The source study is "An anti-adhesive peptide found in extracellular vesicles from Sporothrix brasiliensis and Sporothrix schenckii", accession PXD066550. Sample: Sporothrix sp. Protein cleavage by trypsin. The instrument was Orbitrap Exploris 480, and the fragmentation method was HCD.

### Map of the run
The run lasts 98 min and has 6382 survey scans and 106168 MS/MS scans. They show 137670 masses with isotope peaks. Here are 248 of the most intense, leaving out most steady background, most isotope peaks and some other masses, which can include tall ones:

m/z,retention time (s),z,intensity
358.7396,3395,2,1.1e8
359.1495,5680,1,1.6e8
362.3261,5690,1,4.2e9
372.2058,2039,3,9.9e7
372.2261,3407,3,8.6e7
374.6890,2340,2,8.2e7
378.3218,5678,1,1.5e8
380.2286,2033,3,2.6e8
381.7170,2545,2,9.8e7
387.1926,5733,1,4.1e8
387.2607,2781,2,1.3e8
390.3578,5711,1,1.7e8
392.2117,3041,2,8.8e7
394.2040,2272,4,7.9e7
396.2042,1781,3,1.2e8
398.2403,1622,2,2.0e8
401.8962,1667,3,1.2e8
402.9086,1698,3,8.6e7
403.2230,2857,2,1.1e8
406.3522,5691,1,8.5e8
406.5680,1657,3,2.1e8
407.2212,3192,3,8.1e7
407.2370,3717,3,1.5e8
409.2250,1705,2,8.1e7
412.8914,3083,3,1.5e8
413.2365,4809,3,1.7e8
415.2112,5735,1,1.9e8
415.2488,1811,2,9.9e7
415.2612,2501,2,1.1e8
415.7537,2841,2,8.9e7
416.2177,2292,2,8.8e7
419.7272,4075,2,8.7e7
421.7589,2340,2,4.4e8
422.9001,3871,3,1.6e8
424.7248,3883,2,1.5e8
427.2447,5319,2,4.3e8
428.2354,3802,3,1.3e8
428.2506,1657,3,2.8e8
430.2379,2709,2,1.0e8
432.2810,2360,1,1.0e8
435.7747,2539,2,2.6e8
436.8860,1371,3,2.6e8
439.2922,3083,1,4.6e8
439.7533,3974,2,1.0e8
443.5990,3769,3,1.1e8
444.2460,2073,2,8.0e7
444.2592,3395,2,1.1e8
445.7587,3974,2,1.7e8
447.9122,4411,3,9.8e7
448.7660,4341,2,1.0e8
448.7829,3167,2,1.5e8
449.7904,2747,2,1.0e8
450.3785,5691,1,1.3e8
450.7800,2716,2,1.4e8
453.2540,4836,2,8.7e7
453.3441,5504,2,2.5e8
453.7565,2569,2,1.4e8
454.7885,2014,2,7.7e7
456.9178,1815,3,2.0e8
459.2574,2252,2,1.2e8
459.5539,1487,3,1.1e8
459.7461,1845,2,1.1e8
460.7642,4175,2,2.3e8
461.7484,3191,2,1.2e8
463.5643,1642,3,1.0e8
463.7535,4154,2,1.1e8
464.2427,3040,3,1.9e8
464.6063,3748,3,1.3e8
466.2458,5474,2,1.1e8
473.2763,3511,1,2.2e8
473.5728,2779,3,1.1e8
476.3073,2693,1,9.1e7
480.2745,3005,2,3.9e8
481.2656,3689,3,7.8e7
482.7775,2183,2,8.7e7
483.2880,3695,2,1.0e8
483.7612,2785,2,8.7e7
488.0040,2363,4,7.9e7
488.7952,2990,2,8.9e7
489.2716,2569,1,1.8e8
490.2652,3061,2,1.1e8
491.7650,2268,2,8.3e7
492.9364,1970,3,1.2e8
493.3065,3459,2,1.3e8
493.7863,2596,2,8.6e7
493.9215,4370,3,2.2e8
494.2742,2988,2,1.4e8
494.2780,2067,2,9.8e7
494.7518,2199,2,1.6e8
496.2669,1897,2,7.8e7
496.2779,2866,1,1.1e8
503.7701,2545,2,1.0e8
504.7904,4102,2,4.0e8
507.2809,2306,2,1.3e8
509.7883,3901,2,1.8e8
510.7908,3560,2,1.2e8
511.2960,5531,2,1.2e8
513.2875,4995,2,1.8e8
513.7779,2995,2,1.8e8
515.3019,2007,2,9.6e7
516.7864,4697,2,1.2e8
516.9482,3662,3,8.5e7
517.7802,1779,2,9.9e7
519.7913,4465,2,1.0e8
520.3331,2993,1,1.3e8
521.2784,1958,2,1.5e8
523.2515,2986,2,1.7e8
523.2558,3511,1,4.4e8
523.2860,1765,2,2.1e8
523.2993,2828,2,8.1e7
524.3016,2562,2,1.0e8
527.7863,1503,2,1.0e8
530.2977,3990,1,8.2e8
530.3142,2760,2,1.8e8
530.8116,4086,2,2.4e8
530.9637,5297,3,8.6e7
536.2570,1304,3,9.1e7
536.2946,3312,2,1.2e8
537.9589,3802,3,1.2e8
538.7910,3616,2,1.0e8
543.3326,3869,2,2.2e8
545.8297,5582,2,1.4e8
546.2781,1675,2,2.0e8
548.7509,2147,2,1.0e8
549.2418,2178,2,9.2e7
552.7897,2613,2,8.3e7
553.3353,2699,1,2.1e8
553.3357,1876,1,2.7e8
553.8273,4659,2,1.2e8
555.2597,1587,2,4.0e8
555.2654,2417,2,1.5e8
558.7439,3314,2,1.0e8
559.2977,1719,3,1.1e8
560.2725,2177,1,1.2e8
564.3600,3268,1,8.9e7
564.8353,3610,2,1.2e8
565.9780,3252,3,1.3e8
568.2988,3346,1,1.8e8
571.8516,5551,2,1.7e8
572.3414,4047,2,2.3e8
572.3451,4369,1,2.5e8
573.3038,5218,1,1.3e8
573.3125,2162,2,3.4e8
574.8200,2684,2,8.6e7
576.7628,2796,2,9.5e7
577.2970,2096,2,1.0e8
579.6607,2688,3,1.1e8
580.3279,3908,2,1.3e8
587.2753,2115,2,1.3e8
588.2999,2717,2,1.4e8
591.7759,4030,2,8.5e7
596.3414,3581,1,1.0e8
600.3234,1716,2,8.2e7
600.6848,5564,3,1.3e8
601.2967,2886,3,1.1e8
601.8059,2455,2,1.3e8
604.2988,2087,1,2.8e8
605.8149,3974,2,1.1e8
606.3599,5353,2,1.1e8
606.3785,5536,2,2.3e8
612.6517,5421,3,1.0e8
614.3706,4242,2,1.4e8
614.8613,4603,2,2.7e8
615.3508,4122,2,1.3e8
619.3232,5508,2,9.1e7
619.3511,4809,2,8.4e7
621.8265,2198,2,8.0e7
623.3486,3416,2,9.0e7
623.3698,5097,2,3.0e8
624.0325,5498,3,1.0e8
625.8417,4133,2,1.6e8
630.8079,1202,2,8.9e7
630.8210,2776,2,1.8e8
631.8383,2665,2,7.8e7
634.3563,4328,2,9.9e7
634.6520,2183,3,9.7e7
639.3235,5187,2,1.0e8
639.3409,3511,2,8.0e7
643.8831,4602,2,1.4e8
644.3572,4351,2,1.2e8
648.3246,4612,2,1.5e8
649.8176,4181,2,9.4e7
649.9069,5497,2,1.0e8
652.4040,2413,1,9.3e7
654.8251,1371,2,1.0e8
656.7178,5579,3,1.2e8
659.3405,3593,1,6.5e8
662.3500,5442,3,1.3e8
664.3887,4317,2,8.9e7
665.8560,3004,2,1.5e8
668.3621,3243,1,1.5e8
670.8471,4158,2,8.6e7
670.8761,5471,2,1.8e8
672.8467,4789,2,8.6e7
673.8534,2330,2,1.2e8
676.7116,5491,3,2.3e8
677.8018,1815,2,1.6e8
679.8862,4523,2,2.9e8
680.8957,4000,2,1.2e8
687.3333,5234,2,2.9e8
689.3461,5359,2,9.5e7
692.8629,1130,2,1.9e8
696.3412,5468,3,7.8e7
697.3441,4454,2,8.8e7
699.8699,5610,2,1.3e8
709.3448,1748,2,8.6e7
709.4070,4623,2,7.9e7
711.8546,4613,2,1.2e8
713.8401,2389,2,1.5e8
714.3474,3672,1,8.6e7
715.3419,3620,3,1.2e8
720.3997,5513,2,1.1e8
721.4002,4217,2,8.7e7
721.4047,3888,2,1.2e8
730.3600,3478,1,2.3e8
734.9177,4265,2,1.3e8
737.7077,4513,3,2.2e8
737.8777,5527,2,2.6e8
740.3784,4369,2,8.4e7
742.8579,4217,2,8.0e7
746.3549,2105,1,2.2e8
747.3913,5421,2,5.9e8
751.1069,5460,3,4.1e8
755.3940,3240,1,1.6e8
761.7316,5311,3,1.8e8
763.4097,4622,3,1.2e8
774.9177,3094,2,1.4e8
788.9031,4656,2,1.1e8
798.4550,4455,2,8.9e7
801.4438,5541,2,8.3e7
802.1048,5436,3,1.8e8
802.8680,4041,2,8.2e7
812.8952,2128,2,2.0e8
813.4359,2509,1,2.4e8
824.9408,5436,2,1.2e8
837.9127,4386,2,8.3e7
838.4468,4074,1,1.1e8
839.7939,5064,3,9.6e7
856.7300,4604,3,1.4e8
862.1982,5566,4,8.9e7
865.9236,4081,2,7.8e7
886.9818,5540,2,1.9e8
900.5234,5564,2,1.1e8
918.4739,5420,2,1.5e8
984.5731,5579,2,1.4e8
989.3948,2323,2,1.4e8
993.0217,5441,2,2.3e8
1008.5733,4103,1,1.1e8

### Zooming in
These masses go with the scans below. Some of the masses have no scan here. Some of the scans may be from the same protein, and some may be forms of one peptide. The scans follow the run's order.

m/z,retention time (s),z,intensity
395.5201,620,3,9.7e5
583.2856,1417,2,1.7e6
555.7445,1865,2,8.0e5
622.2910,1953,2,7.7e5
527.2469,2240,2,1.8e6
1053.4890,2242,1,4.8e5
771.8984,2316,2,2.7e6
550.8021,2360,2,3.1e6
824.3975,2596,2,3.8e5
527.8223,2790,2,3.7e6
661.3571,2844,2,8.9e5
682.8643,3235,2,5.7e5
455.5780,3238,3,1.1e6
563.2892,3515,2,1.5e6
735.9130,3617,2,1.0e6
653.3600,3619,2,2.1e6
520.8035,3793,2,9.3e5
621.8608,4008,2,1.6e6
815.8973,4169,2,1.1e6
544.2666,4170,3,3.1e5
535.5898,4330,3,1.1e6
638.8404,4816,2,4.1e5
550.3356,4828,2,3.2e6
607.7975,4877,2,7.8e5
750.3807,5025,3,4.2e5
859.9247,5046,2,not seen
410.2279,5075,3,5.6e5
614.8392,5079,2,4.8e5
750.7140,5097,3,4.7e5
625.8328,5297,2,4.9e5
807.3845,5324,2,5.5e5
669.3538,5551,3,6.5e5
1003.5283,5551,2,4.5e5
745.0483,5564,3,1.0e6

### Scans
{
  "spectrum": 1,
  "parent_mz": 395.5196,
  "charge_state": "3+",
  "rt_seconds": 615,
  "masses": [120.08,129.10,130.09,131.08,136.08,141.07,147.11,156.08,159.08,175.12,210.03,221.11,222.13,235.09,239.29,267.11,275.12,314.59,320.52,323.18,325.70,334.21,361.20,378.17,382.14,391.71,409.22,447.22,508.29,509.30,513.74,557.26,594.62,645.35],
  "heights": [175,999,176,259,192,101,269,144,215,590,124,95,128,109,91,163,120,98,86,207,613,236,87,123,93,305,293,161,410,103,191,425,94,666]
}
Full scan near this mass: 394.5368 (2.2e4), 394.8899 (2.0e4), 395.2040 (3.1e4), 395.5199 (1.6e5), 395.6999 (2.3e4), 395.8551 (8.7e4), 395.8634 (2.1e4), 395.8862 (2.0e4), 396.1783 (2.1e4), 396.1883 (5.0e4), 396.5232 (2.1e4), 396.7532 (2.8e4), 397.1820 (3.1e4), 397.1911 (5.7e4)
Sequence: ASDEHHVYAR
Estimated confidence: 98%
Source protein: BAH domain-containing protein (SEUCBS140593_003298, A0ABP0BDR2, Sporothrix eucalyptigena)
Peak assignments: 645.35 (y5+), 175.12 (y1+), 557.26 (y9++), 508.29 (y4+), 391.71 (y6++), 409.22 (y3+), 131.08 (a2+), 159.08 (b2+), 323.18 (y5++), 136.08 (Imm-Y), 513.74 (y8++), 267.11 (internal EH), 447.22 (y7-H2O++), 141.07 (b2-H2O+), 382.14 (internal DEH)

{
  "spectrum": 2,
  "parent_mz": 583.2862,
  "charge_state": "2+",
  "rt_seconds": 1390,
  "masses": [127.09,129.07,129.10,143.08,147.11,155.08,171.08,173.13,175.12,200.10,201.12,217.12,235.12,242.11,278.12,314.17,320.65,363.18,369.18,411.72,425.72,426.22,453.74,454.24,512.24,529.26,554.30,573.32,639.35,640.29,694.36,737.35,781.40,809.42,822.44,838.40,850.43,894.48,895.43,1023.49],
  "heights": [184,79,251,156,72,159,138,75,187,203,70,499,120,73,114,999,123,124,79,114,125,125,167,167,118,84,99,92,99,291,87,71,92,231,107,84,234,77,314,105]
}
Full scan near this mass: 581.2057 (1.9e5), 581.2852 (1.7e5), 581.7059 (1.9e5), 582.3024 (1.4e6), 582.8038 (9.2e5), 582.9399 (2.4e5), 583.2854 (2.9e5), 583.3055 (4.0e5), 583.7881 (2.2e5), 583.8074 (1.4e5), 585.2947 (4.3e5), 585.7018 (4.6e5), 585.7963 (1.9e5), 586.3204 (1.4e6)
Sequence: AAGAGGSSSTMLR
Estimated confidence: 99%
Source protein: Protein transport protein Sec61 subunit beta (SEUCBS140593_008720, A0ABP0CS21, Sporothrix eucalyptigena)
Peak assignments: 895.43 (y9+), 200.10 (b3+), 175.12 (y1+), 143.08 (b2+), 1023.49 (y11+), 781.40 (y7+), 694.36 (y6+), 838.40 (y8+)

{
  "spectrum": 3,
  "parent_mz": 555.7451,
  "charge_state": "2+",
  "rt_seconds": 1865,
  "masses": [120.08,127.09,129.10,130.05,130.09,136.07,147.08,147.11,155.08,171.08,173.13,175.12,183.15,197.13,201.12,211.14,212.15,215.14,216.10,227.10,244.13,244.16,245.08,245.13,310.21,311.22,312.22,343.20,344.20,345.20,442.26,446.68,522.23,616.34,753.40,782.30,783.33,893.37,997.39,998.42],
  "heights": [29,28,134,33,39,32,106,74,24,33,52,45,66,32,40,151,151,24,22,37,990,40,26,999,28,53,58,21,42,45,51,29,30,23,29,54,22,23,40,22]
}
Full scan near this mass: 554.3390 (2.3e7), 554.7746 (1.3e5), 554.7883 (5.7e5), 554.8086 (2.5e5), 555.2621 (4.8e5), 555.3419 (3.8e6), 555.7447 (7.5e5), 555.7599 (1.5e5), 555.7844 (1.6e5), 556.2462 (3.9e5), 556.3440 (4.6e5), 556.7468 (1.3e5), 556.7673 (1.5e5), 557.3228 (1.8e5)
Sequence: LSQMEDEMK
Estimated confidence: 90%
Source protein: Myosin type-2 heavy chain 1 (MYO2, A0ABP0AYC0, Sporothrix eucalyptigena)
Peak assignments: 129.10 (y1-H2O+), 147.11 (y1+), 782.30 (y6+), 173.13 (a2+), 997.39 (y8+), 201.12 (b2+), 130.09 (y1-NH3+), 522.23 (y4+), 446.68 (y7-H2O++)

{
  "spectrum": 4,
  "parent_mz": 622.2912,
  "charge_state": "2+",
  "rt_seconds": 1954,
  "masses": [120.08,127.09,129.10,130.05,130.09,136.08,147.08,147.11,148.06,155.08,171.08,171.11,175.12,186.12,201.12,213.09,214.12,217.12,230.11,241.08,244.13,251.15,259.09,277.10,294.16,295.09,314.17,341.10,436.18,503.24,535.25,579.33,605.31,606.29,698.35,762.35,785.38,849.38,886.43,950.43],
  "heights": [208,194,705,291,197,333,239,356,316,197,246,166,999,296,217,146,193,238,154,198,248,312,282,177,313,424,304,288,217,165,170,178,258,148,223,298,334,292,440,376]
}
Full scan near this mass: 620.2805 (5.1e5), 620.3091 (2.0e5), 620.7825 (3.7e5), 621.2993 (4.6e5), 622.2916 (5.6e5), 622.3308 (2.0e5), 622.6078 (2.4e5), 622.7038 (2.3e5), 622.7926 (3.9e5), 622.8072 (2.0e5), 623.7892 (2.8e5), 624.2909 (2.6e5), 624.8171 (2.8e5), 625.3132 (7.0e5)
Sequence: (carb)-LHTSPEDM(ox)VR
Estimated confidence: 35%
Close rivals: something else - 65%
Source protein: Branched-chain-amino-acid aminotransferase (SEUCBS140593_006455, A0ABP0C689, Sporothrix eucalyptigena), if the peptide is right
Peak assignments: 175.12 (y1+), 129.10 (a1+), 886.43 (y8-CH4SO+), 950.43 (y8+), 785.38 (y7-CH4SO+), 294.16 (b2+), 762.35 (y6+), 849.38 (y7+), 698.35 (y6-CH4SO+)

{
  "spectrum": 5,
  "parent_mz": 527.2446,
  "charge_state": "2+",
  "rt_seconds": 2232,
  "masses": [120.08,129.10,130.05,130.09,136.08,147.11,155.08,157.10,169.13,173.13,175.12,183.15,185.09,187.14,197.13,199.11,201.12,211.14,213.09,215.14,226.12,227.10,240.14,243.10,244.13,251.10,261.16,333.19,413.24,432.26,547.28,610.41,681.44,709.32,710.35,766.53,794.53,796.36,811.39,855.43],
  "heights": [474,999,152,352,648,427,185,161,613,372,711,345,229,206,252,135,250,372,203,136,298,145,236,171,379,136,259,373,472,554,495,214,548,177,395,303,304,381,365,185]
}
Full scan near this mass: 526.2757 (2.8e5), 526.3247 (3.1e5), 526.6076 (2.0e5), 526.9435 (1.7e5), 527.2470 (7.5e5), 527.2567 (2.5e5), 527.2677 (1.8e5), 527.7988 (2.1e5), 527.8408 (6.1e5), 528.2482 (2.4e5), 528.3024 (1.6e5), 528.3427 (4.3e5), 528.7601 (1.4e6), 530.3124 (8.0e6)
Sequence: (ac)-AETYDVGTR
Estimated confidence: 95%
Source protein: Myosin type-2 heavy chain 1 (MYO2, A0ABP0AYC0, Sporothrix eucalyptigena)
Peak assignments: 175.12 (y1+), 136.08 (Imm-Y), 432.26 (y4+), 547.28 (y5+), 710.35 (y6+), 333.19 (y3+), 811.39 (y7+), 243.10 (b2+)

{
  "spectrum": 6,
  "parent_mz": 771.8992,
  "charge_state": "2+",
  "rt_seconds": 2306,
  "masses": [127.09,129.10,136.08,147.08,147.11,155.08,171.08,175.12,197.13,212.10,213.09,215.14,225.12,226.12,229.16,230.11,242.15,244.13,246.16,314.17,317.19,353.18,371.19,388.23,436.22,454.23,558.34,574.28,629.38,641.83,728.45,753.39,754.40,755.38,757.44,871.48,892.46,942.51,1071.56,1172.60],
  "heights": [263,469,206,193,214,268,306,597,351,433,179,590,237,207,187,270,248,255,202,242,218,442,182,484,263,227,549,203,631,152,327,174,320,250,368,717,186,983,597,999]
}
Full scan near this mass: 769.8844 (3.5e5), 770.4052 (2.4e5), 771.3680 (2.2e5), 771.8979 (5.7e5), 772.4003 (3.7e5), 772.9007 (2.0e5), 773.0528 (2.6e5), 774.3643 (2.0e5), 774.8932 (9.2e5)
Sequence: ELQTEANQAGIAAAR
Estimated confidence: 99%
Source protein: Myosin type-2 heavy chain 1 (MYO2, A0ABP0AYC0, Sporothrix eucalyptigena)
Peak assignments: 1172.60 (y12+), 942.51 (y10+), 871.48 (y9+), 629.38 (y7+), 1071.56 (y11+), 175.12 (y1+), 215.14 (a2+), 558.34 (y6+), 388.23 (y4+), 353.18 (b3-H2O+), 212.10 (internal QT-H2O), 757.44 (y8+), 230.11 (internal QT), 242.15 (internal LQ), 225.12 (b2-H2O+), 454.23 (b4-H2O+), 317.19 (y3+), 246.16 (y2+), 371.19 (b3+), 641.83 (y13-H2O++)

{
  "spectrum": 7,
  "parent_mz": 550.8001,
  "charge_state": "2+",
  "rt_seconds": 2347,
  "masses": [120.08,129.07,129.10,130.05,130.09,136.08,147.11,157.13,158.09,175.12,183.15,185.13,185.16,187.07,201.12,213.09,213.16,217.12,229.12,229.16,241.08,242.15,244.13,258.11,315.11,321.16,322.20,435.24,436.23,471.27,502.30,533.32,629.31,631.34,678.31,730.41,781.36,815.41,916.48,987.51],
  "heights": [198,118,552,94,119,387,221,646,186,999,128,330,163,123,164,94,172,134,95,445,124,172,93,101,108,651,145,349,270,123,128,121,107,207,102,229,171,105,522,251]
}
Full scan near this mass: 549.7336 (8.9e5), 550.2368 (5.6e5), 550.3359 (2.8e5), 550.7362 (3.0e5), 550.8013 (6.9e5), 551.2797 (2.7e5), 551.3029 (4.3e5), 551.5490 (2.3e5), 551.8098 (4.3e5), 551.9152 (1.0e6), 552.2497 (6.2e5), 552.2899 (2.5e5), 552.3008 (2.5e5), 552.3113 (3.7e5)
Sequence: LAGEVEVVER
Estimated confidence: 99%
Source protein: Branched-chain-amino-acid aminotransferase (SEUCBS140593_006455, A0ABP0C689, Sporothrix eucalyptigena)
Peak assignments: 175.12 (y1+), 157.13 (a2+), 916.48 (y8+), 185.13 (b2+), 987.51 (y9+), 730.41 (y6+), 631.34 (y5+), 158.09 (y1-NH3+), 242.15 (b3+), 502.30 (y4+), 258.11 (internal AGE)

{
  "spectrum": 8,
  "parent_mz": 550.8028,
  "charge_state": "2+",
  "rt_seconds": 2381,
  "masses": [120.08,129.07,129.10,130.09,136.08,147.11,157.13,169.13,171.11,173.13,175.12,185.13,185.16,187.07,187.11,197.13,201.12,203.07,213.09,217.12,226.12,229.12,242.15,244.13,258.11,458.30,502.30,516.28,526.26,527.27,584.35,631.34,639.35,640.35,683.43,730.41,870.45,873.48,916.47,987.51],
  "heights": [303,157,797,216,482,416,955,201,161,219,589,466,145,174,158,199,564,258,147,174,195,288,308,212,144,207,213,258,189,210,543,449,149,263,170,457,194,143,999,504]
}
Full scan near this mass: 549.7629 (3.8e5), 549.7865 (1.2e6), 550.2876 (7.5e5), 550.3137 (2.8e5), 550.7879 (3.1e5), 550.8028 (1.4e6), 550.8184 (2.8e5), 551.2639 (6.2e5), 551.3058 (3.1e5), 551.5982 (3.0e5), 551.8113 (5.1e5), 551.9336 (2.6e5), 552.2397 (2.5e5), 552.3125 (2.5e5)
Same precursor as scan 7. Shared peaks include that scan's b2+, b3+, y1+, y4+, y5+, y6+, y8+ and y9+.
Sequence: LAGEVEVVER
Estimated confidence: 99%
Source protein: Branched-chain-amino-acid aminotransferase (SEUCBS140593_006455, A0ABP0C689, Sporothrix eucalyptigena)
Peak assignments: 916.47 (y8+), 157.13 (a2+), 175.12 (y1+), 987.51 (y9+), 185.13 (b2+), 730.41 (y6+), 631.34 (y5+), 242.15 (b3+), 502.30 (y4+), 258.11 (internal AGE)

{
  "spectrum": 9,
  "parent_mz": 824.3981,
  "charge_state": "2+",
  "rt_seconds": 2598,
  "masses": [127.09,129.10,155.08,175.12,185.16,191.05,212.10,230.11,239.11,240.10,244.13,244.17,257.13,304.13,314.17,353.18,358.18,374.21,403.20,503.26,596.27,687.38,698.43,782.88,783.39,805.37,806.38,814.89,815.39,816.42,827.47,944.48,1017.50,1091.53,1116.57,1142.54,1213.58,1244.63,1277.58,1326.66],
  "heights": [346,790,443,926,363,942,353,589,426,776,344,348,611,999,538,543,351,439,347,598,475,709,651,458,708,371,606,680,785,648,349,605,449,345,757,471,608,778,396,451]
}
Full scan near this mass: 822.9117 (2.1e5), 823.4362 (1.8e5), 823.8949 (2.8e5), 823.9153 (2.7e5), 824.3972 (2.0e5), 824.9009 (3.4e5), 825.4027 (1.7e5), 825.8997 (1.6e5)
Sequence: QQLADM(ox)QEALEQAR as its M+1 isotope
Estimated confidence: 99%
Source protein: Myosin type-2 heavy chain 1 (MYO2, A0ABP0AYC0, Sporothrix eucalyptigena)
Peak assignments: 175.12 (y1+), 815.39 (parent-NH3++), 240.10 (b2-NH3+), 687.38 (y6+), 814.89 (parent-H2O++), 816.42 (y7+), 257.13 (b2+), 1213.58 (y11-CH4SO+), 944.48 (y8+), 503.26 (y4+), 353.18 (b3-NH3+), 314.17 (internal EAL), 1142.54 (y10-CH4SO+), 374.21 (y3+), 239.11 (b2-H2O+), 1277.58 (y11+), 1091.53 (y9+)

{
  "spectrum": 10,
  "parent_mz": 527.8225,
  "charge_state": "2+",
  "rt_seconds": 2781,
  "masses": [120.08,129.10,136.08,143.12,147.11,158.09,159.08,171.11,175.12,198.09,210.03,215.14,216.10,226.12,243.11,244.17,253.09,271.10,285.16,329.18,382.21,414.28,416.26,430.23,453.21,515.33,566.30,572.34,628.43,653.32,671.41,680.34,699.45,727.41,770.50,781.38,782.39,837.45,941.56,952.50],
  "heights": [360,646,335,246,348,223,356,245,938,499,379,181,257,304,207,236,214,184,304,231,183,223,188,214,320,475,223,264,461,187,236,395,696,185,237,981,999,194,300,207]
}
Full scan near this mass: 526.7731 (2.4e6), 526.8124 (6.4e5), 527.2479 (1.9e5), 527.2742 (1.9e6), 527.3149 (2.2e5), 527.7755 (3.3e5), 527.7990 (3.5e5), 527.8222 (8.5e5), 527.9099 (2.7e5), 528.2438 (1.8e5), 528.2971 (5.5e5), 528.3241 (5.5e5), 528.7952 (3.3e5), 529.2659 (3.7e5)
Sequence: LGNAALVIQR
Estimated confidence: 99%
Source protein: Myosin type-2 heavy chain 1 (MYO2, A0ABP0AYC0, Sporothrix eucalyptigena)
Peak assignments: 175.12 (y1+), 699.45 (y6+), 515.33 (y4+), 285.16 (b3+), 941.56 (y9+), 143.12 (a2+), 171.11 (b2+), 770.50 (y7+), 158.09 (y1-NH3+), 243.11 (internal GNA), 416.26 (y3+)

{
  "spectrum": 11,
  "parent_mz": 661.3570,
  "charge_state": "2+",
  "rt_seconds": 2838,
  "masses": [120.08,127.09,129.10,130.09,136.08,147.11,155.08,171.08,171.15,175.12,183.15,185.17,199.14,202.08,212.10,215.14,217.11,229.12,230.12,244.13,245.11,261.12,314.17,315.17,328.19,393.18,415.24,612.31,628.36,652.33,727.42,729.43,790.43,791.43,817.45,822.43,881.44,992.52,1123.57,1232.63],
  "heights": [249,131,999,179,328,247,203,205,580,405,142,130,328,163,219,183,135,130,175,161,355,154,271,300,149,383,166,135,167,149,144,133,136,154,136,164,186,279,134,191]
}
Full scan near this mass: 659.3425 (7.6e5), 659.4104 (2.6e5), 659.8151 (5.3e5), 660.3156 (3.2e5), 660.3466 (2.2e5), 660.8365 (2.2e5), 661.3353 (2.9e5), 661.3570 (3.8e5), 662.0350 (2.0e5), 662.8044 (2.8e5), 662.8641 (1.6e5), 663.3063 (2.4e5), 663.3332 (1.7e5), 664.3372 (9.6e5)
Sequence: VVELTQSLGTM(ox)K
Estimated confidence: 90%
Source protein: Myosin type-2 heavy chain 1 (MYO2, A0ABP0AYC0, Sporothrix eucalyptigena)
Peak assignments: 129.10 (y1-H2O+), 171.15 (a2+), 199.14 (b2+), 147.11 (y1+), 881.44 (y8+), 130.09 (y1-NH3+), 652.33 (y6+), 328.19 (b3+), 817.45 (y8-CH4SO+), 1123.57 (y10+)

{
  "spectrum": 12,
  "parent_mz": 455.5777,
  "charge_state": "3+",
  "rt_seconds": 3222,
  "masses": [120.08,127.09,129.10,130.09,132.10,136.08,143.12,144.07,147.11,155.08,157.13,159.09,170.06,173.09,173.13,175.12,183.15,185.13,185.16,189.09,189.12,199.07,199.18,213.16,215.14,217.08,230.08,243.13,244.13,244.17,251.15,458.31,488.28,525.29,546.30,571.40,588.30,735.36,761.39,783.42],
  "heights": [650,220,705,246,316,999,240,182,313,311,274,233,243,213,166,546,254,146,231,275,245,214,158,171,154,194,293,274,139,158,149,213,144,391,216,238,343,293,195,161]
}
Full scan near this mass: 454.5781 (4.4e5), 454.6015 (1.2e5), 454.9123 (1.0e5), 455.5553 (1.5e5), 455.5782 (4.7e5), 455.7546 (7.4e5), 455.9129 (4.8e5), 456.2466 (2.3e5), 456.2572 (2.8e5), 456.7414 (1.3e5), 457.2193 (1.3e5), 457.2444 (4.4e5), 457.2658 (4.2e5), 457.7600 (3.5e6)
Sequence: DTVPDEHLAVLR
Estimated confidence: 90%
Source protein: Myosin type-2 heavy chain 1 (MYO2, A0ABP0AYC0, Sporothrix eucalyptigena)
Peak assignments: 175.12 (y1+), 525.29 (y9++), 189.09 (a2+), 571.40 (y5+), 199.07 (b2-H2O+), 458.31 (y4+), 217.08 (b2+)

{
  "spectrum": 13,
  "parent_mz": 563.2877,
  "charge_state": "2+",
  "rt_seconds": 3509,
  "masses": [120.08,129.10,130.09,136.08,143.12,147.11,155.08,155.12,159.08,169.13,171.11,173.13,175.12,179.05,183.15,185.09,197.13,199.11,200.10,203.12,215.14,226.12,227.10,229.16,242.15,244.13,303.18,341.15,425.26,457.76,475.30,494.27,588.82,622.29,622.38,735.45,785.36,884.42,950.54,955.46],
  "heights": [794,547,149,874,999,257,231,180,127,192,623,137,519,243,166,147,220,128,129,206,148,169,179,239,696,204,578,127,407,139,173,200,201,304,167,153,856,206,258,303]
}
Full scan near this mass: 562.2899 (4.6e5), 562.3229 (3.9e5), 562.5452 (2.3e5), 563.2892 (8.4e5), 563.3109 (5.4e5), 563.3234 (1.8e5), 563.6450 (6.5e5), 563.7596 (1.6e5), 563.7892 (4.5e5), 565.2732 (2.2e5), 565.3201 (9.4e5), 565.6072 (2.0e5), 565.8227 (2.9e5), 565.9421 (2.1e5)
Sequence: GIAVYGFDQR
Estimated confidence: 99%
Source protein: Serine aminopeptidase S33 domain-containing protein (SEUCBS140593_008486, A0ABP0CLX0, Sporothrix eucalyptigena)
Peak assignments: 143.12 (a2+), 136.08 (Imm-Y), 785.36 (y6+), 120.08 (Imm-F), 242.15 (b3+), 171.11 (b2+), 303.18 (y2+), 175.12 (y1+), 622.29 (y5+), 955.46 (y8+), 884.42 (y7+)

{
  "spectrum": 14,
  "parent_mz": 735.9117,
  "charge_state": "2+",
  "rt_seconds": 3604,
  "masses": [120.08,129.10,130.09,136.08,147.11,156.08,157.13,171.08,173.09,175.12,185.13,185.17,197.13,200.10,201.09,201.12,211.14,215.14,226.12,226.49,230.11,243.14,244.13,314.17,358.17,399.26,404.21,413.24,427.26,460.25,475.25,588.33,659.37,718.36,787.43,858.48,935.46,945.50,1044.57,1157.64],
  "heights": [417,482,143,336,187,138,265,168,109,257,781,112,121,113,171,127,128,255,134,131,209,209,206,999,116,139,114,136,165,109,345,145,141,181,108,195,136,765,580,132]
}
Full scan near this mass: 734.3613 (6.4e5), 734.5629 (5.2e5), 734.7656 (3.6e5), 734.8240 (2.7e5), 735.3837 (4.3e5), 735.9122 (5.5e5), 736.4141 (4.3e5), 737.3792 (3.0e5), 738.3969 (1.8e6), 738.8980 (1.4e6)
Sequence: LAEIVSAQAIAQEK
Estimated confidence: 99%
Source protein: Myosin type-2 heavy chain 1 (MYO2, A0ABP0AYC0, Sporothrix eucalyptigena)
Peak assignments: 314.17 (b3+), 185.13 (b2+), 945.50 (y9+), 1044.57 (y10+), 129.10 (y1-H2O+), 475.25 (y4+), 157.13 (a2+), 215.14 (internal EI-CO), 243.14 (internal EI), 858.48 (y8+), 147.11 (y1+), 201.09 (internal AE), 427.26 (b4+), 588.33 (y5+), 130.09 (y1-NH3+), 659.37 (y6+), 399.26 (a4+), 413.24 (internal AEIV), 1157.64 (y11+), 358.17 (internal SAQA), 404.21 (y3+), 200.10 (internal AQ), 173.09 (internal AE-CO), 787.43 (y7+)

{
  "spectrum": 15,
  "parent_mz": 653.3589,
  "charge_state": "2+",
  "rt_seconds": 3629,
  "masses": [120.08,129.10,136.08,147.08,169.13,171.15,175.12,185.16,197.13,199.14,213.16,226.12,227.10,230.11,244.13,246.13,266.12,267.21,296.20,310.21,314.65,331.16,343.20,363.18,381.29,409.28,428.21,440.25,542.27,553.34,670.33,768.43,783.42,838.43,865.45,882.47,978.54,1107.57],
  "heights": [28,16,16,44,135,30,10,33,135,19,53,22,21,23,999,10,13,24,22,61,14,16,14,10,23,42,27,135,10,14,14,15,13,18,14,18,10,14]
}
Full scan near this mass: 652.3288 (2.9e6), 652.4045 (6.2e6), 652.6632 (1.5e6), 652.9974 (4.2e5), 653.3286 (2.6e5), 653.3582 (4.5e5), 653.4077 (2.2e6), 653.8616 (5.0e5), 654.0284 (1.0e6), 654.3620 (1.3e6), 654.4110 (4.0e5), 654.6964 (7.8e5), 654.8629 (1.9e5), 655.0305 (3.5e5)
Relative to scan 11, the neutral mass is about 16.00 Da lighter. The peaks in common include scan 11's b2+. Moved by the same mass: scan 11's y8+ to 865.45, y10+ to 1107.57.
Sequence: VVELTQSLGTMK
Estimated confidence: 90%
Source protein: Myosin type-2 heavy chain 1 (MYO2, A0ABP0AYC0, Sporothrix eucalyptigena)
Peak assignments: 171.15 (a2+), 199.14 (b2+), 129.10 (y1-H2O+), 1107.57 (y10+), 865.45 (y8+), 978.54 (y9+)

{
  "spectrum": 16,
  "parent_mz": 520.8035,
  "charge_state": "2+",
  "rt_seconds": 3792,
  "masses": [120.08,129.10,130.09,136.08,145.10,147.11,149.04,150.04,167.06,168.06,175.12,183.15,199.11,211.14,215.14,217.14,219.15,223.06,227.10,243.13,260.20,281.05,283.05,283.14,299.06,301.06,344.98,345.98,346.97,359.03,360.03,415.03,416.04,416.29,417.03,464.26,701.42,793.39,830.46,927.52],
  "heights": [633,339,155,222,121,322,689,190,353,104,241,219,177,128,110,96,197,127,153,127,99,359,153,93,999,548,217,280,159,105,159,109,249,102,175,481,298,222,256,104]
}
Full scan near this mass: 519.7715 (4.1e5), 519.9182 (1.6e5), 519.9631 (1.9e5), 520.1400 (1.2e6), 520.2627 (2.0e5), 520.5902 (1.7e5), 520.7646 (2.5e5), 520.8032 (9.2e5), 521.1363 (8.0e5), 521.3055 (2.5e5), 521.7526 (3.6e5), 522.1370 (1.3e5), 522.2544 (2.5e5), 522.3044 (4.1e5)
Sequence: LPEGIDGVLK
Estimated confidence: 99%
Source protein: Phosphate system positive regulatory protein pho81 (PHO81, A0ABP0CA13, Sporothrix eucalyptigena)
Peak assignments: 464.26 (y9++), 129.10 (y1-H2O+), 147.11 (y1+), 701.42 (y7+), 830.46 (y8+), 183.15 (a2+), 130.09 (y1-NH3+), 211.14 (b2+), 927.52 (y9+), 416.29 (y4+), 260.20 (y2+)

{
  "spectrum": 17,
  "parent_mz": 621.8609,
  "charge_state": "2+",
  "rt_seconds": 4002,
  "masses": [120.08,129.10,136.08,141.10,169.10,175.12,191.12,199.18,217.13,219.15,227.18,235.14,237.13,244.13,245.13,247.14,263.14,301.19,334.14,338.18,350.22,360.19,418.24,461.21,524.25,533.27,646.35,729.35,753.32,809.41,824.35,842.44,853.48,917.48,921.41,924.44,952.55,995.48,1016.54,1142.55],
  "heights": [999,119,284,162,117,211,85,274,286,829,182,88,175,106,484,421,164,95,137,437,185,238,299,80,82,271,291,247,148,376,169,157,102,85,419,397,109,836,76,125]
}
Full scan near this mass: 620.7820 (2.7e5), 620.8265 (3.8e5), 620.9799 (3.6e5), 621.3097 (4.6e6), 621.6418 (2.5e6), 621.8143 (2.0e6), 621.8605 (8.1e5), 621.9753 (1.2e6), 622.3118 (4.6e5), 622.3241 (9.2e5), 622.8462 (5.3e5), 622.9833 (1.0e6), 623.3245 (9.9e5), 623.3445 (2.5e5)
Sequence: LIVALMSVDGPK
Estimated confidence: 90%
Source protein: Branched-chain-amino-acid aminotransferase (SEUCBS140593_006455, A0ABP0C689, Sporothrix eucalyptigena)
Peak assignments: 199.18 (a2+), 227.18 (b2+), 129.10 (y1-H2O+), 301.19 (y3+), 917.48 (y9+), 1016.54 (y10+)
Further peaks fit a co-eluting peptide: VFADYIDAATR (2+, m/z 621.31): 175.12 (y1+), 247.14 (b2+), 418.24 (y4+), 533.27 (y5+), 646.35 (y6+), 809.41 (y7+), 924.44 (y8+), 995.48 (y9+), 1142.55 (y10+)

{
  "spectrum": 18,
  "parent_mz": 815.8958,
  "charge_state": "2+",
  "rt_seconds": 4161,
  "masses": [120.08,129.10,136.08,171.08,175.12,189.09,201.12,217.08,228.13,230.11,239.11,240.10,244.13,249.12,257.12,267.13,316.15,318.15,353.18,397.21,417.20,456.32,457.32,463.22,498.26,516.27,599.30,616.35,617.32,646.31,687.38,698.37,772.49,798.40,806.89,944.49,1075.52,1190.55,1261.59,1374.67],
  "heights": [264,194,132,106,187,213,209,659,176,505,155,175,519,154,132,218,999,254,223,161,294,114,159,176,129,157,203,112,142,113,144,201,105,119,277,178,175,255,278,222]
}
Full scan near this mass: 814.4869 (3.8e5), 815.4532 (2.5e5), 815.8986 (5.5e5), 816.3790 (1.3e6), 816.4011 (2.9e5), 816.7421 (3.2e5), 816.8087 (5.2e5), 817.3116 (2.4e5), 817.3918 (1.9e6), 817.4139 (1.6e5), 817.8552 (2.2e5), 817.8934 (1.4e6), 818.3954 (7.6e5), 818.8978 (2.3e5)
Sequence: QQLADMQEALEQAR
Estimated confidence: 99%
Source protein: Myosin type-2 heavy chain 1 (MYO2, A0ABP0AYC0, Sporothrix eucalyptigena)
Peak assignments: 1261.59 (y11+), 806.89 (parent-H2O++), 1190.55 (y10+), 353.18 (b3-NH3+), 1374.67 (y12+), 175.12 (y1+), 944.49 (y8+), 240.10 (b2-NH3+), 1075.52 (y9+), 239.11 (b2-H2O+), 687.38 (y6+), 257.12 (b2+), 616.35 (y5+)

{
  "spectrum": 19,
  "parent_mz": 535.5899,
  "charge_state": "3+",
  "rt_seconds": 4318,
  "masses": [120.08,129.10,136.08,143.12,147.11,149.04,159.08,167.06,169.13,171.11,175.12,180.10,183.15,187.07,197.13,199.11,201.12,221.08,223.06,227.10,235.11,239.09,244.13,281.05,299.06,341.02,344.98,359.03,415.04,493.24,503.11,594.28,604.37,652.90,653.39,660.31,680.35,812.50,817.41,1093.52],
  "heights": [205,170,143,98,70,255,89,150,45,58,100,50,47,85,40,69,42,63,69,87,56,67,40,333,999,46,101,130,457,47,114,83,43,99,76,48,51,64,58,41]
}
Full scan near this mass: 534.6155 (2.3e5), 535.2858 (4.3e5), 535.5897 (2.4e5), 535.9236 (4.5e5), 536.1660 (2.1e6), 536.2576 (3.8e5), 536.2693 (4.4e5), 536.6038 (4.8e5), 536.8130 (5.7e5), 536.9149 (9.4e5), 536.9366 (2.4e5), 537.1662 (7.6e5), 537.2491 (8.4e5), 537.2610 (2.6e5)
Sequence: DAVPEFEHC(cam)FVVR
Estimated confidence: 90%
Source protein: Ribosome assembly factor mrt4 (MRT4, A0ABP0BWX8, Sporothrix eucalyptigena)
Peak assignments: 120.08 (Imm-F), 175.12 (y1+), 159.08 (a2+), 187.07 (b2+), 817.41 (y6+), 680.35 (y5+), 660.31 (y10++), 1093.52 (y8+)

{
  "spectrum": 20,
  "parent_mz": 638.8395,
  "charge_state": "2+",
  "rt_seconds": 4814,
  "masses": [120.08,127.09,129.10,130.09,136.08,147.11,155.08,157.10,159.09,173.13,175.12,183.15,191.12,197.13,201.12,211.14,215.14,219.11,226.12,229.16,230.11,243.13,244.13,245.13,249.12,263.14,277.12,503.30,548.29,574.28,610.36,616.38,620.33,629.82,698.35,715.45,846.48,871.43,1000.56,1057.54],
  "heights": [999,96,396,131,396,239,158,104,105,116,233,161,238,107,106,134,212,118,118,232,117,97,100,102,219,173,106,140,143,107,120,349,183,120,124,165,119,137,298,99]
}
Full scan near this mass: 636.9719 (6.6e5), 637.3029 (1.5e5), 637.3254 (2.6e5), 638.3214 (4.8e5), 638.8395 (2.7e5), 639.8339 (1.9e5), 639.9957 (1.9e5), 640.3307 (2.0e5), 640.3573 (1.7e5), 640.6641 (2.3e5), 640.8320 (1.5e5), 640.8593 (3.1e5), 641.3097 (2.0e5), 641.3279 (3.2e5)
Sequence: FEGPMVLSQLR
Estimated confidence: 99%
Source protein: Myosin type-2 heavy chain 1 (MYO2, A0ABP0AYC0, Sporothrix eucalyptigena)
Peak assignments: 120.08 (Imm-F), 616.38 (y5+), 1000.56 (y9+), 175.12 (y1+), 249.12 (a2+), 715.45 (y6+), 503.30 (y4+), 846.48 (y7+), 277.12 (b2+)

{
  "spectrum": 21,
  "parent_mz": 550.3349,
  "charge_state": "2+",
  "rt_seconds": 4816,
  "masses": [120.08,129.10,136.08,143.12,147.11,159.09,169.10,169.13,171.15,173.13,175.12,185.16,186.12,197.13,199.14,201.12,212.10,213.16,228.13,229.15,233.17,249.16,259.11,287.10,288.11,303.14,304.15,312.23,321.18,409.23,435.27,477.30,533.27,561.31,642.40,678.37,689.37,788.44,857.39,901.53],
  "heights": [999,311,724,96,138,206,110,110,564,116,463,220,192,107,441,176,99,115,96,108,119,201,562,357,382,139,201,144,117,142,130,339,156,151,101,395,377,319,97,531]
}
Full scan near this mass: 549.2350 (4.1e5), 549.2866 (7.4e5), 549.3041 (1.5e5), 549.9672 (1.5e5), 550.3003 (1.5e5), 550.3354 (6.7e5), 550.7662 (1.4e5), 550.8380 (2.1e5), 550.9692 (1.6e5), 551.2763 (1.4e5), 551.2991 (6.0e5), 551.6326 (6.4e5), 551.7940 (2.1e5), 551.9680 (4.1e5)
Sequence: VVLVQSLWR
Estimated confidence: 99%
Source protein: a variant or close relative of Myosin type-2 heavy chain 1 (MYO2, A0ABP0AYC0, Sporothrix eucalyptigena)
Peak assignments: 171.15 (a2+), 901.53 (y7+), 175.12 (y1+), 199.14 (b2+), 689.37 (y5+), 788.44 (y6+), 159.09 (Imm-W), 561.31 (y4+), 312.23 (b3+)

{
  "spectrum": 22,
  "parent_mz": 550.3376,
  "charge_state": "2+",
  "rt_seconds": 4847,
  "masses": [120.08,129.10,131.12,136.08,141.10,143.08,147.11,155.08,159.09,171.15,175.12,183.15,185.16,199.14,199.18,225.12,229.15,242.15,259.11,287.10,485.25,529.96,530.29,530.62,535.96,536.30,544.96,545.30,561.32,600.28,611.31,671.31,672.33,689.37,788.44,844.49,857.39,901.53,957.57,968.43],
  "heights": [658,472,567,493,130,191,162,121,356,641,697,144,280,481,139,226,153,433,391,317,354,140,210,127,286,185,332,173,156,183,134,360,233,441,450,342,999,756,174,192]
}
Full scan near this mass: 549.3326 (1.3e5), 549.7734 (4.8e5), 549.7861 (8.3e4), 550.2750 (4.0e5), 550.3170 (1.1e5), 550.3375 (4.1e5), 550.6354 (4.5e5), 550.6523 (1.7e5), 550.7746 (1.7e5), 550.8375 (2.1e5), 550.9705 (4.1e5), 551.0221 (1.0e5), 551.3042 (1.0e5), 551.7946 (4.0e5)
Same precursor as scan 21. Recurring here: scan 21's b2+, y1+, y4+, y5+, y6+ and y7+.
Sequence: VVLVQSLWR
Estimated confidence: 99%
Source protein: a variant or close relative of Myosin type-2 heavy chain 1 (MYO2, A0ABP0AYC0, Sporothrix eucalyptigena)
Peak assignments: 901.53 (y7+), 175.12 (y1+), 171.15 (a2+), 199.14 (b2+), 788.44 (y6+), 689.37 (y5+), 159.09 (Imm-W), 561.32 (y4+)

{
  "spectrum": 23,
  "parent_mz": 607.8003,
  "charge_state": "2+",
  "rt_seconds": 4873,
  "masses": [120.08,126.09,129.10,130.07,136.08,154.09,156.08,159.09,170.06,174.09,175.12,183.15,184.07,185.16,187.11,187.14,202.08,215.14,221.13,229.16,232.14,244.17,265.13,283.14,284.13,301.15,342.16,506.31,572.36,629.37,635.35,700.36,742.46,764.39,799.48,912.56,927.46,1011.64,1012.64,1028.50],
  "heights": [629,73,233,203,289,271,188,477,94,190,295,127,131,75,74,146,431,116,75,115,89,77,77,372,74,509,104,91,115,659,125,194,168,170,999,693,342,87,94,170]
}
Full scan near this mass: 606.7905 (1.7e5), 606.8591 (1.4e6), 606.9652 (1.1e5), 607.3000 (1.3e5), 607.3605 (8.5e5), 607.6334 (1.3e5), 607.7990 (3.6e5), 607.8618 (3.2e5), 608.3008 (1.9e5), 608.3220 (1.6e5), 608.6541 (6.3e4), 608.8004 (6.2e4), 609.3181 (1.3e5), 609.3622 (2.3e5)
Sequence: WTYEEFALR
Estimated confidence: 90%
Source protein: Myosin type-2 heavy chain 1 (MYO2, A0ABP0AYC0, Sporothrix eucalyptigena)
Peak assignments: 120.08 (Imm-F), 159.09 (Imm-W), 927.46 (y7+), 175.12 (y1+), 136.08 (Imm-Y), 1028.50 (y8+), 764.39 (y6+), 635.35 (y5+), 506.31 (y4+)

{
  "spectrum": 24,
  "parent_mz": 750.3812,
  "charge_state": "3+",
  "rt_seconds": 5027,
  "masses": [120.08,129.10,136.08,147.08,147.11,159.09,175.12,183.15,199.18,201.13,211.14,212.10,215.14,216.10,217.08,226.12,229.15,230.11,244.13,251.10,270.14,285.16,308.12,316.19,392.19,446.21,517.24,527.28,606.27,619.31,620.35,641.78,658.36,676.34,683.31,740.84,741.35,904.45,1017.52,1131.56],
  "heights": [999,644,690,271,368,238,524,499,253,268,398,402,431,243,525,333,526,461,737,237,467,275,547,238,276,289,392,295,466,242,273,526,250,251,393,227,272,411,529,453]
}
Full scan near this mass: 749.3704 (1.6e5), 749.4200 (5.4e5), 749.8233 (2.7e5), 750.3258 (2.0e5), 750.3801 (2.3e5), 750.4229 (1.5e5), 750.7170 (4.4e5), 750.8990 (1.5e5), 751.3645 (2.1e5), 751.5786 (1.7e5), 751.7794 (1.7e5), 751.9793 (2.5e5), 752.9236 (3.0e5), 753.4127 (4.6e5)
Sequence: SSLIELM(ox)NTINNTDVHYIR
Estimated confidence: 60%
Close rivals: something else - 40%
Source protein: Myosin type-2 heavy chain 1 (MYO2, A0ABP0AYC0, Sporothrix eucalyptigena), if the peptide is right
Peak assignments: 136.08 (Imm-Y), 1017.52 (y8+), 175.12 (y1+), 270.14 (b3-H2O+), 1131.56 (y9+), 904.45 (b8+), 147.08 (a2+)

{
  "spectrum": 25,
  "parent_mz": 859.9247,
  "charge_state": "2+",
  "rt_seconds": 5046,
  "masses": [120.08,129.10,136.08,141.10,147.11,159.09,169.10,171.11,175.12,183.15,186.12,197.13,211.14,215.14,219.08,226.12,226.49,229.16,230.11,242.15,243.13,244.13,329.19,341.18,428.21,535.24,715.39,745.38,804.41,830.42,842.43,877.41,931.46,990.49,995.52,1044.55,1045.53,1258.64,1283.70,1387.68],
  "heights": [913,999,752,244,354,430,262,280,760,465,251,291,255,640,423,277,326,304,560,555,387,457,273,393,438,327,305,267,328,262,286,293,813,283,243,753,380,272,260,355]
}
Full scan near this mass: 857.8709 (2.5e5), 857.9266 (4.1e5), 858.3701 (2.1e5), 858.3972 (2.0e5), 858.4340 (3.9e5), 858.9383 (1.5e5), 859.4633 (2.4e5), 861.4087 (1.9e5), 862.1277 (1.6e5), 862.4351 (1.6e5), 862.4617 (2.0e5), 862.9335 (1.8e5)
Sequence: SMIEDVITDQVNAQR
Estimated confidence: 99%
Source protein: UDP-glucose 4-epimerase (GAL10, A0ABP0DSB0, Sporothrix epigloea)
Peak assignments: 931.46 (y8+), 175.12 (y1+), 1044.55 (y9+), 219.08 (b2+), 1387.68 (y12+), 715.39 (y6+), 1258.64 (y11+), 830.42 (y7+)

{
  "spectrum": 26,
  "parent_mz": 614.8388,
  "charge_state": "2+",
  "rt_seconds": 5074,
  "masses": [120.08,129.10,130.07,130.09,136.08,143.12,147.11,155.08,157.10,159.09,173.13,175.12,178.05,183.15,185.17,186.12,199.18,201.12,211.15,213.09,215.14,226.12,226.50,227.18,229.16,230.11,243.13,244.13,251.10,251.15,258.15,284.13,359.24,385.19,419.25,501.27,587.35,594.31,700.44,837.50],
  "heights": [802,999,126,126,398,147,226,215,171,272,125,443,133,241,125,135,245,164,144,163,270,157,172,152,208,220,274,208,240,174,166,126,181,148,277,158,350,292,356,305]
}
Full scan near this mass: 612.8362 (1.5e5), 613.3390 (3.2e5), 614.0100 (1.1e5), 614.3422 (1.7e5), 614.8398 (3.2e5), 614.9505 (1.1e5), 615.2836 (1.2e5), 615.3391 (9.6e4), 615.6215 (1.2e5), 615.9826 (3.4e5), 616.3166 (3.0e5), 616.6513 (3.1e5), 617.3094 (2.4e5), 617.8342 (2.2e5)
Sequence: DYIHILDLAR
Estimated confidence: 90%
Source protein: UDP-glucose 4-epimerase (GAL10, A0ABP0DSB0, Sporothrix epigloea)
Peak assignments: 175.12 (y1+), 136.08 (Imm-Y), 700.44 (y6+), 587.35 (y5+), 837.50 (y7+), 419.25 (y7++), 251.10 (a2+), 359.24 (y3+)

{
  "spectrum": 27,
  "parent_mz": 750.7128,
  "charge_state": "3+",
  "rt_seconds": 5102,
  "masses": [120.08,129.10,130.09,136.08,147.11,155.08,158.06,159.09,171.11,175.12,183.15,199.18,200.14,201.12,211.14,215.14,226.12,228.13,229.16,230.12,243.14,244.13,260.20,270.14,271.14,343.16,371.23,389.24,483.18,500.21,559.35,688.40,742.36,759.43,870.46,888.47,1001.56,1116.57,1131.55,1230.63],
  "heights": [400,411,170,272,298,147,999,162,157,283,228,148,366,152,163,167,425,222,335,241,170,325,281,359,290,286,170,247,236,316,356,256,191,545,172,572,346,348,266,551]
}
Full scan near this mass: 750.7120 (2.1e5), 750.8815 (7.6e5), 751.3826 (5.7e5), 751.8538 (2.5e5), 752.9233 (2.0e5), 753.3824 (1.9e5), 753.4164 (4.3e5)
Sequence: SSLIELM(ox)NTINNTDVHYIR as its M+1 isotope
Estimated confidence: 45%
Close rivals: VPDSTYDMIGGLDQQIKEIK - 20%; something else - 35%
Another sequence also explains some of the peaks.
Source protein: Myosin type-2 heavy chain 1 (MYO2, A0ABP0AYC0, Sporothrix eucalyptigena), if the peptide is right
Peak assignments (first sequence): 270.14 (b3-H2O+), 175.12 (y1+), 136.08 (Imm-Y), 1131.55 (y9+)

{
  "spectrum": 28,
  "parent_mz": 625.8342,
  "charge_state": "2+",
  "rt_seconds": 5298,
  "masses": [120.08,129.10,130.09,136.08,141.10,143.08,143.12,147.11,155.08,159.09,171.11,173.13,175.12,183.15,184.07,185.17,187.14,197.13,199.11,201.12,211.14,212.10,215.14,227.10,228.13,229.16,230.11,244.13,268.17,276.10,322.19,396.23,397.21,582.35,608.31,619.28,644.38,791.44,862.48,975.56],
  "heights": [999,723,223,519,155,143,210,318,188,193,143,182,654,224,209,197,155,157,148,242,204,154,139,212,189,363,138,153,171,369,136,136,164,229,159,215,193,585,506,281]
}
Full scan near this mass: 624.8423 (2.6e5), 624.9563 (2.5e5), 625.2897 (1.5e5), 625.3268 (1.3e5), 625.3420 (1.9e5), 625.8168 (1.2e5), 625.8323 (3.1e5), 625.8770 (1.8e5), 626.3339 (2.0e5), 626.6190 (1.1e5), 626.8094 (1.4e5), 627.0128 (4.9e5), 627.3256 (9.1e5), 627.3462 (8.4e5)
Sequence: AGM(ox)LAFLENLR
Estimated confidence: 99%
Source protein: Myosin type-2 heavy chain 1 (MYO2, A0ABP0AYC0, Sporothrix eucalyptigena)
Peak assignments: 120.08 (Imm-F), 175.12 (y1+), 791.44 (y6+), 862.48 (y7+), 276.10 (b3+), 975.56 (y8+), 644.38 (y5+), 212.10 (b3-CH4SO+), 396.23 (y6++)

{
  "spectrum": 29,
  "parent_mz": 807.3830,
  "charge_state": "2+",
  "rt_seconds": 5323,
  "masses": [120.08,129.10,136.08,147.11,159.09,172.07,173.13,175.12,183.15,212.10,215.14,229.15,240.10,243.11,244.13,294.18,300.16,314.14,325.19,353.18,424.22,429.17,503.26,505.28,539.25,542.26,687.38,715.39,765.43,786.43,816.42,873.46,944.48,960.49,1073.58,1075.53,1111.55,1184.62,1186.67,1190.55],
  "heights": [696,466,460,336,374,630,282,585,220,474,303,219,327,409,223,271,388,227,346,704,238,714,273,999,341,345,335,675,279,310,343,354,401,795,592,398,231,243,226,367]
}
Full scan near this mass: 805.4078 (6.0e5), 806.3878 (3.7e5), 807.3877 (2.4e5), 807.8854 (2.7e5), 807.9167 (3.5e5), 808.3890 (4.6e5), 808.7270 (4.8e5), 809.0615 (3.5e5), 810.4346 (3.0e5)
Relative to scan 18, the neutral mass is about 17.03 Da lighter. Shared peaks include that scan's y1+, y6+, y8+, y9+ and y10+. Shifted by that mass: scan 18's b2+ to 240.10.
Sequence: (pyro)-QQLADMQEALEQAR
Estimated confidence: 99%
Source protein: Myosin type-2 heavy chain 1 (MYO2, A0ABP0AYC0, Sporothrix eucalyptigena)
Peak assignments: 353.18 (b3+), 175.12 (y1+), 212.10 (a2+), 944.48 (y8+), 1075.53 (y9+), 300.16 (internal LAD), 1190.55 (y10+), 325.19 (a3+), 816.42 (y7+), 539.25 (b5+), 687.38 (y6+), 240.10 (b2+), 503.26 (y4+), 424.22 (b4+)

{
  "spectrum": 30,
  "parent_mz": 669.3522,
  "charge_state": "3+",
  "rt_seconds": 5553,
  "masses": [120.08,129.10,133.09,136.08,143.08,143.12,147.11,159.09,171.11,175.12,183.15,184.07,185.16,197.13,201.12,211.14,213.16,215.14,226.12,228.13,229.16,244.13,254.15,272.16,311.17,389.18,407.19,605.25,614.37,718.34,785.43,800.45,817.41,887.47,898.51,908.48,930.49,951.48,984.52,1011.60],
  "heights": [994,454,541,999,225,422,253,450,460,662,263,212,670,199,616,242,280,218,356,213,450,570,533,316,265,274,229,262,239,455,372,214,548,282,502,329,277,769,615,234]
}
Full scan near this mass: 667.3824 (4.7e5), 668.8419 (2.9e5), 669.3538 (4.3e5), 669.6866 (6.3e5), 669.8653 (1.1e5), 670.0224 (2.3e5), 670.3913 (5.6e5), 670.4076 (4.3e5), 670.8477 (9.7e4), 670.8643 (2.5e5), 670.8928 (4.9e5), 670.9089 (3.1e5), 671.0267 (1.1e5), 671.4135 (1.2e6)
Sequence: VIMALETYTPSWLQTPR
Estimated confidence: 90%
Source protein: Myosin type-2 heavy chain 1 (MYO2, A0ABP0AYC0, Sporothrix eucalyptigena)
Peak assignments: 136.08 (Imm-Y), 185.16 (a2+), 175.12 (y1+), 984.52 (y8+), 159.09 (Imm-W), 887.47 (y7+), 213.16 (b2+), 614.37 (y5+), 800.45 (y6+)

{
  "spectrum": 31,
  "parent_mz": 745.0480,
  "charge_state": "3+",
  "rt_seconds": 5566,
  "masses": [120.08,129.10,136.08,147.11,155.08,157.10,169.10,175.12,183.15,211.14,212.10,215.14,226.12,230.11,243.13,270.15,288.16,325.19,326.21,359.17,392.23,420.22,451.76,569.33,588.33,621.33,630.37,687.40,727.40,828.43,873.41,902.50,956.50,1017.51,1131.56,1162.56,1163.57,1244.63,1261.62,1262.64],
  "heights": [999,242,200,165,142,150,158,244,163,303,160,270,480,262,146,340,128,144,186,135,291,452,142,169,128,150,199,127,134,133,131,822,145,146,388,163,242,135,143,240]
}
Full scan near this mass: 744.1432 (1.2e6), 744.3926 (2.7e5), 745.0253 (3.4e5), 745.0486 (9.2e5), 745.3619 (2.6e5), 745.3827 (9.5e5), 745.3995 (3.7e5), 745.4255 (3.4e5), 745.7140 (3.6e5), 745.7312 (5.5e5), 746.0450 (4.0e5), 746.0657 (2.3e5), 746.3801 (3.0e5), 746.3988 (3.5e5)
Sequence: SSLIELMNTINNTDVHYIR
Estimated confidence: 90%
Source protein: Myosin type-2 heavy chain 1 (MYO2, A0ABP0AYC0, Sporothrix eucalyptigena)
Peak assignments: 1131.56 (y9+), 270.15 (b3-H2O+), 175.12 (y1+), 136.08 (Imm-Y), 1017.51 (y8+), 1244.63 (y10+), 588.33 (y4+), 288.16 (b3+), 687.40 (y5+)
Further peaks fit a co-eluting peptide: SPTGLLSATQFTQPALTLMEK (3+, m/z 745.40): 147.11 (y1+), 569.33 (b6+), 621.33 (y5+), 727.40 (b8+), 902.50 (y8+)

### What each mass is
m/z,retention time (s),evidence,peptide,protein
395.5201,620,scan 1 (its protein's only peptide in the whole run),ASDEHHVYAR,BAH domain-containing protein (A0ABP0BDR2) (rests on one peptide)
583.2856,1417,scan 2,AAGAGGSSSTMLR,Protein transport protein Sec61 subunit beta (A0ABP0CS21)
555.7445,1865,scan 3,LSQMEDEMK,MYO2
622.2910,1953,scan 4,(carb)-LHTSPEDM(ox)VR (only a guess),"Branched-chain-amino-acid aminotransferase (A0ABP0C689), if the peptide is right"
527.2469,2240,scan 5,(ac)-AETYDVGTR,MYO2
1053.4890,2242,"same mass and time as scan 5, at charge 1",(ac)-AETYDVGTR,MYO2
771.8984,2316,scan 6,ELQTEANQAGIAAAR,MYO2
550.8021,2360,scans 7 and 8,LAGEVEVVER,Branched-chain-amino-acid aminotransferase (A0ABP0C689)
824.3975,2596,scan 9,QQLADM(ox)QEALEQAR as its M+1 isotope,MYO2
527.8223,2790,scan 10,LGNAALVIQR,MYO2
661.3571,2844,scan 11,VVELTQSLGTM(ox)K,MYO2
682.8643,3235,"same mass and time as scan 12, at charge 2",DTVPDEHLAVLR,MYO2
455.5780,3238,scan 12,DTVPDEHLAVLR,MYO2
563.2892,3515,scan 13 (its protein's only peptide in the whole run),GIAVYGFDQR,Serine aminopeptidase S33 domain-containing protein (A0ABP0CLX0) (rests on one peptide)
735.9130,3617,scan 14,LAEIVSAQAIAQEK,MYO2
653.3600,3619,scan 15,VVELTQSLGTMK,MYO2
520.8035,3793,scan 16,LPEGIDGVLK,PHO81
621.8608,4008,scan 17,LIVALMSVDGPK,Branched-chain-amino-acid aminotransferase (A0ABP0C689)
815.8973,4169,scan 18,QQLADMQEALEQAR,MYO2
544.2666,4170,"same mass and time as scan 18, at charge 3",QQLADMQEALEQAR,MYO2
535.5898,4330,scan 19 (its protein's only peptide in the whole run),DAVPEFEHC(cam)FVVR,MRT4 (rests on one peptide)
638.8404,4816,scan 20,FEGPMVLSQLR,MYO2
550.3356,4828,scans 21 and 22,VVLVQSLWR,a variant or close relative of MYO2
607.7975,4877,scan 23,WTYEEFALR,MYO2
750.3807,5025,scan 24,SSLIELM(ox)NTINNTDVHYIR (uncertain),"MYO2, if the peptide is right"
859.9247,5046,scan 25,SMIEDVITDQVNAQR,GAL10
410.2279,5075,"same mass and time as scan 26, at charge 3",DYIHILDLAR,GAL10
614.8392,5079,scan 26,DYIHILDLAR,GAL10
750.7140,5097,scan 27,SSLIELM(ox)NTINNTDVHYIR as its M+1 isotope (only a guess),"MYO2, if the peptide is right"
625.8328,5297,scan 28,AGM(ox)LAFLENLR,MYO2
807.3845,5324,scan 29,(pyro)-QQLADMQEALEQAR,MYO2
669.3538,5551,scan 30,VIMALETYTPSWLQTPR,MYO2
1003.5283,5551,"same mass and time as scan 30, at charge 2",VIMALETYTPSWLQTPR,MYO2
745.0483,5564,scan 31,SSLIELMNTINNTDVHYIR,MYO2

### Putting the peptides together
- Scans 3, 5, 6, 9, 10, 11, 12, 14, 15, 18, 20, 21, 22, 23, 28, 29, 30 and 31: 14 peptides of Myosin type-2 heavy chain 1 (MYO2, A0ABP0AYC0, Sporothrix eucalyptigena) or of its close relatives. Scans 24 and 27 may belong here too.
- Scans 7, 8 and 17: 2 peptides of Branched-chain-amino-acid aminotransferase (SEUCBS140593_006455, A0ABP0C689, Sporothrix eucalyptigena). These scans cover residues 165-176 and 331-340 of its 421 residues. Scan 4 may belong here too.
- Scans 25 and 26: 2 peptides of UDP-glucose 4-epimerase (GAL10, A0ABP0DSB0, Sporothrix epigloea). These scans cover residues 161-175 and 253-262 of its 374 residues.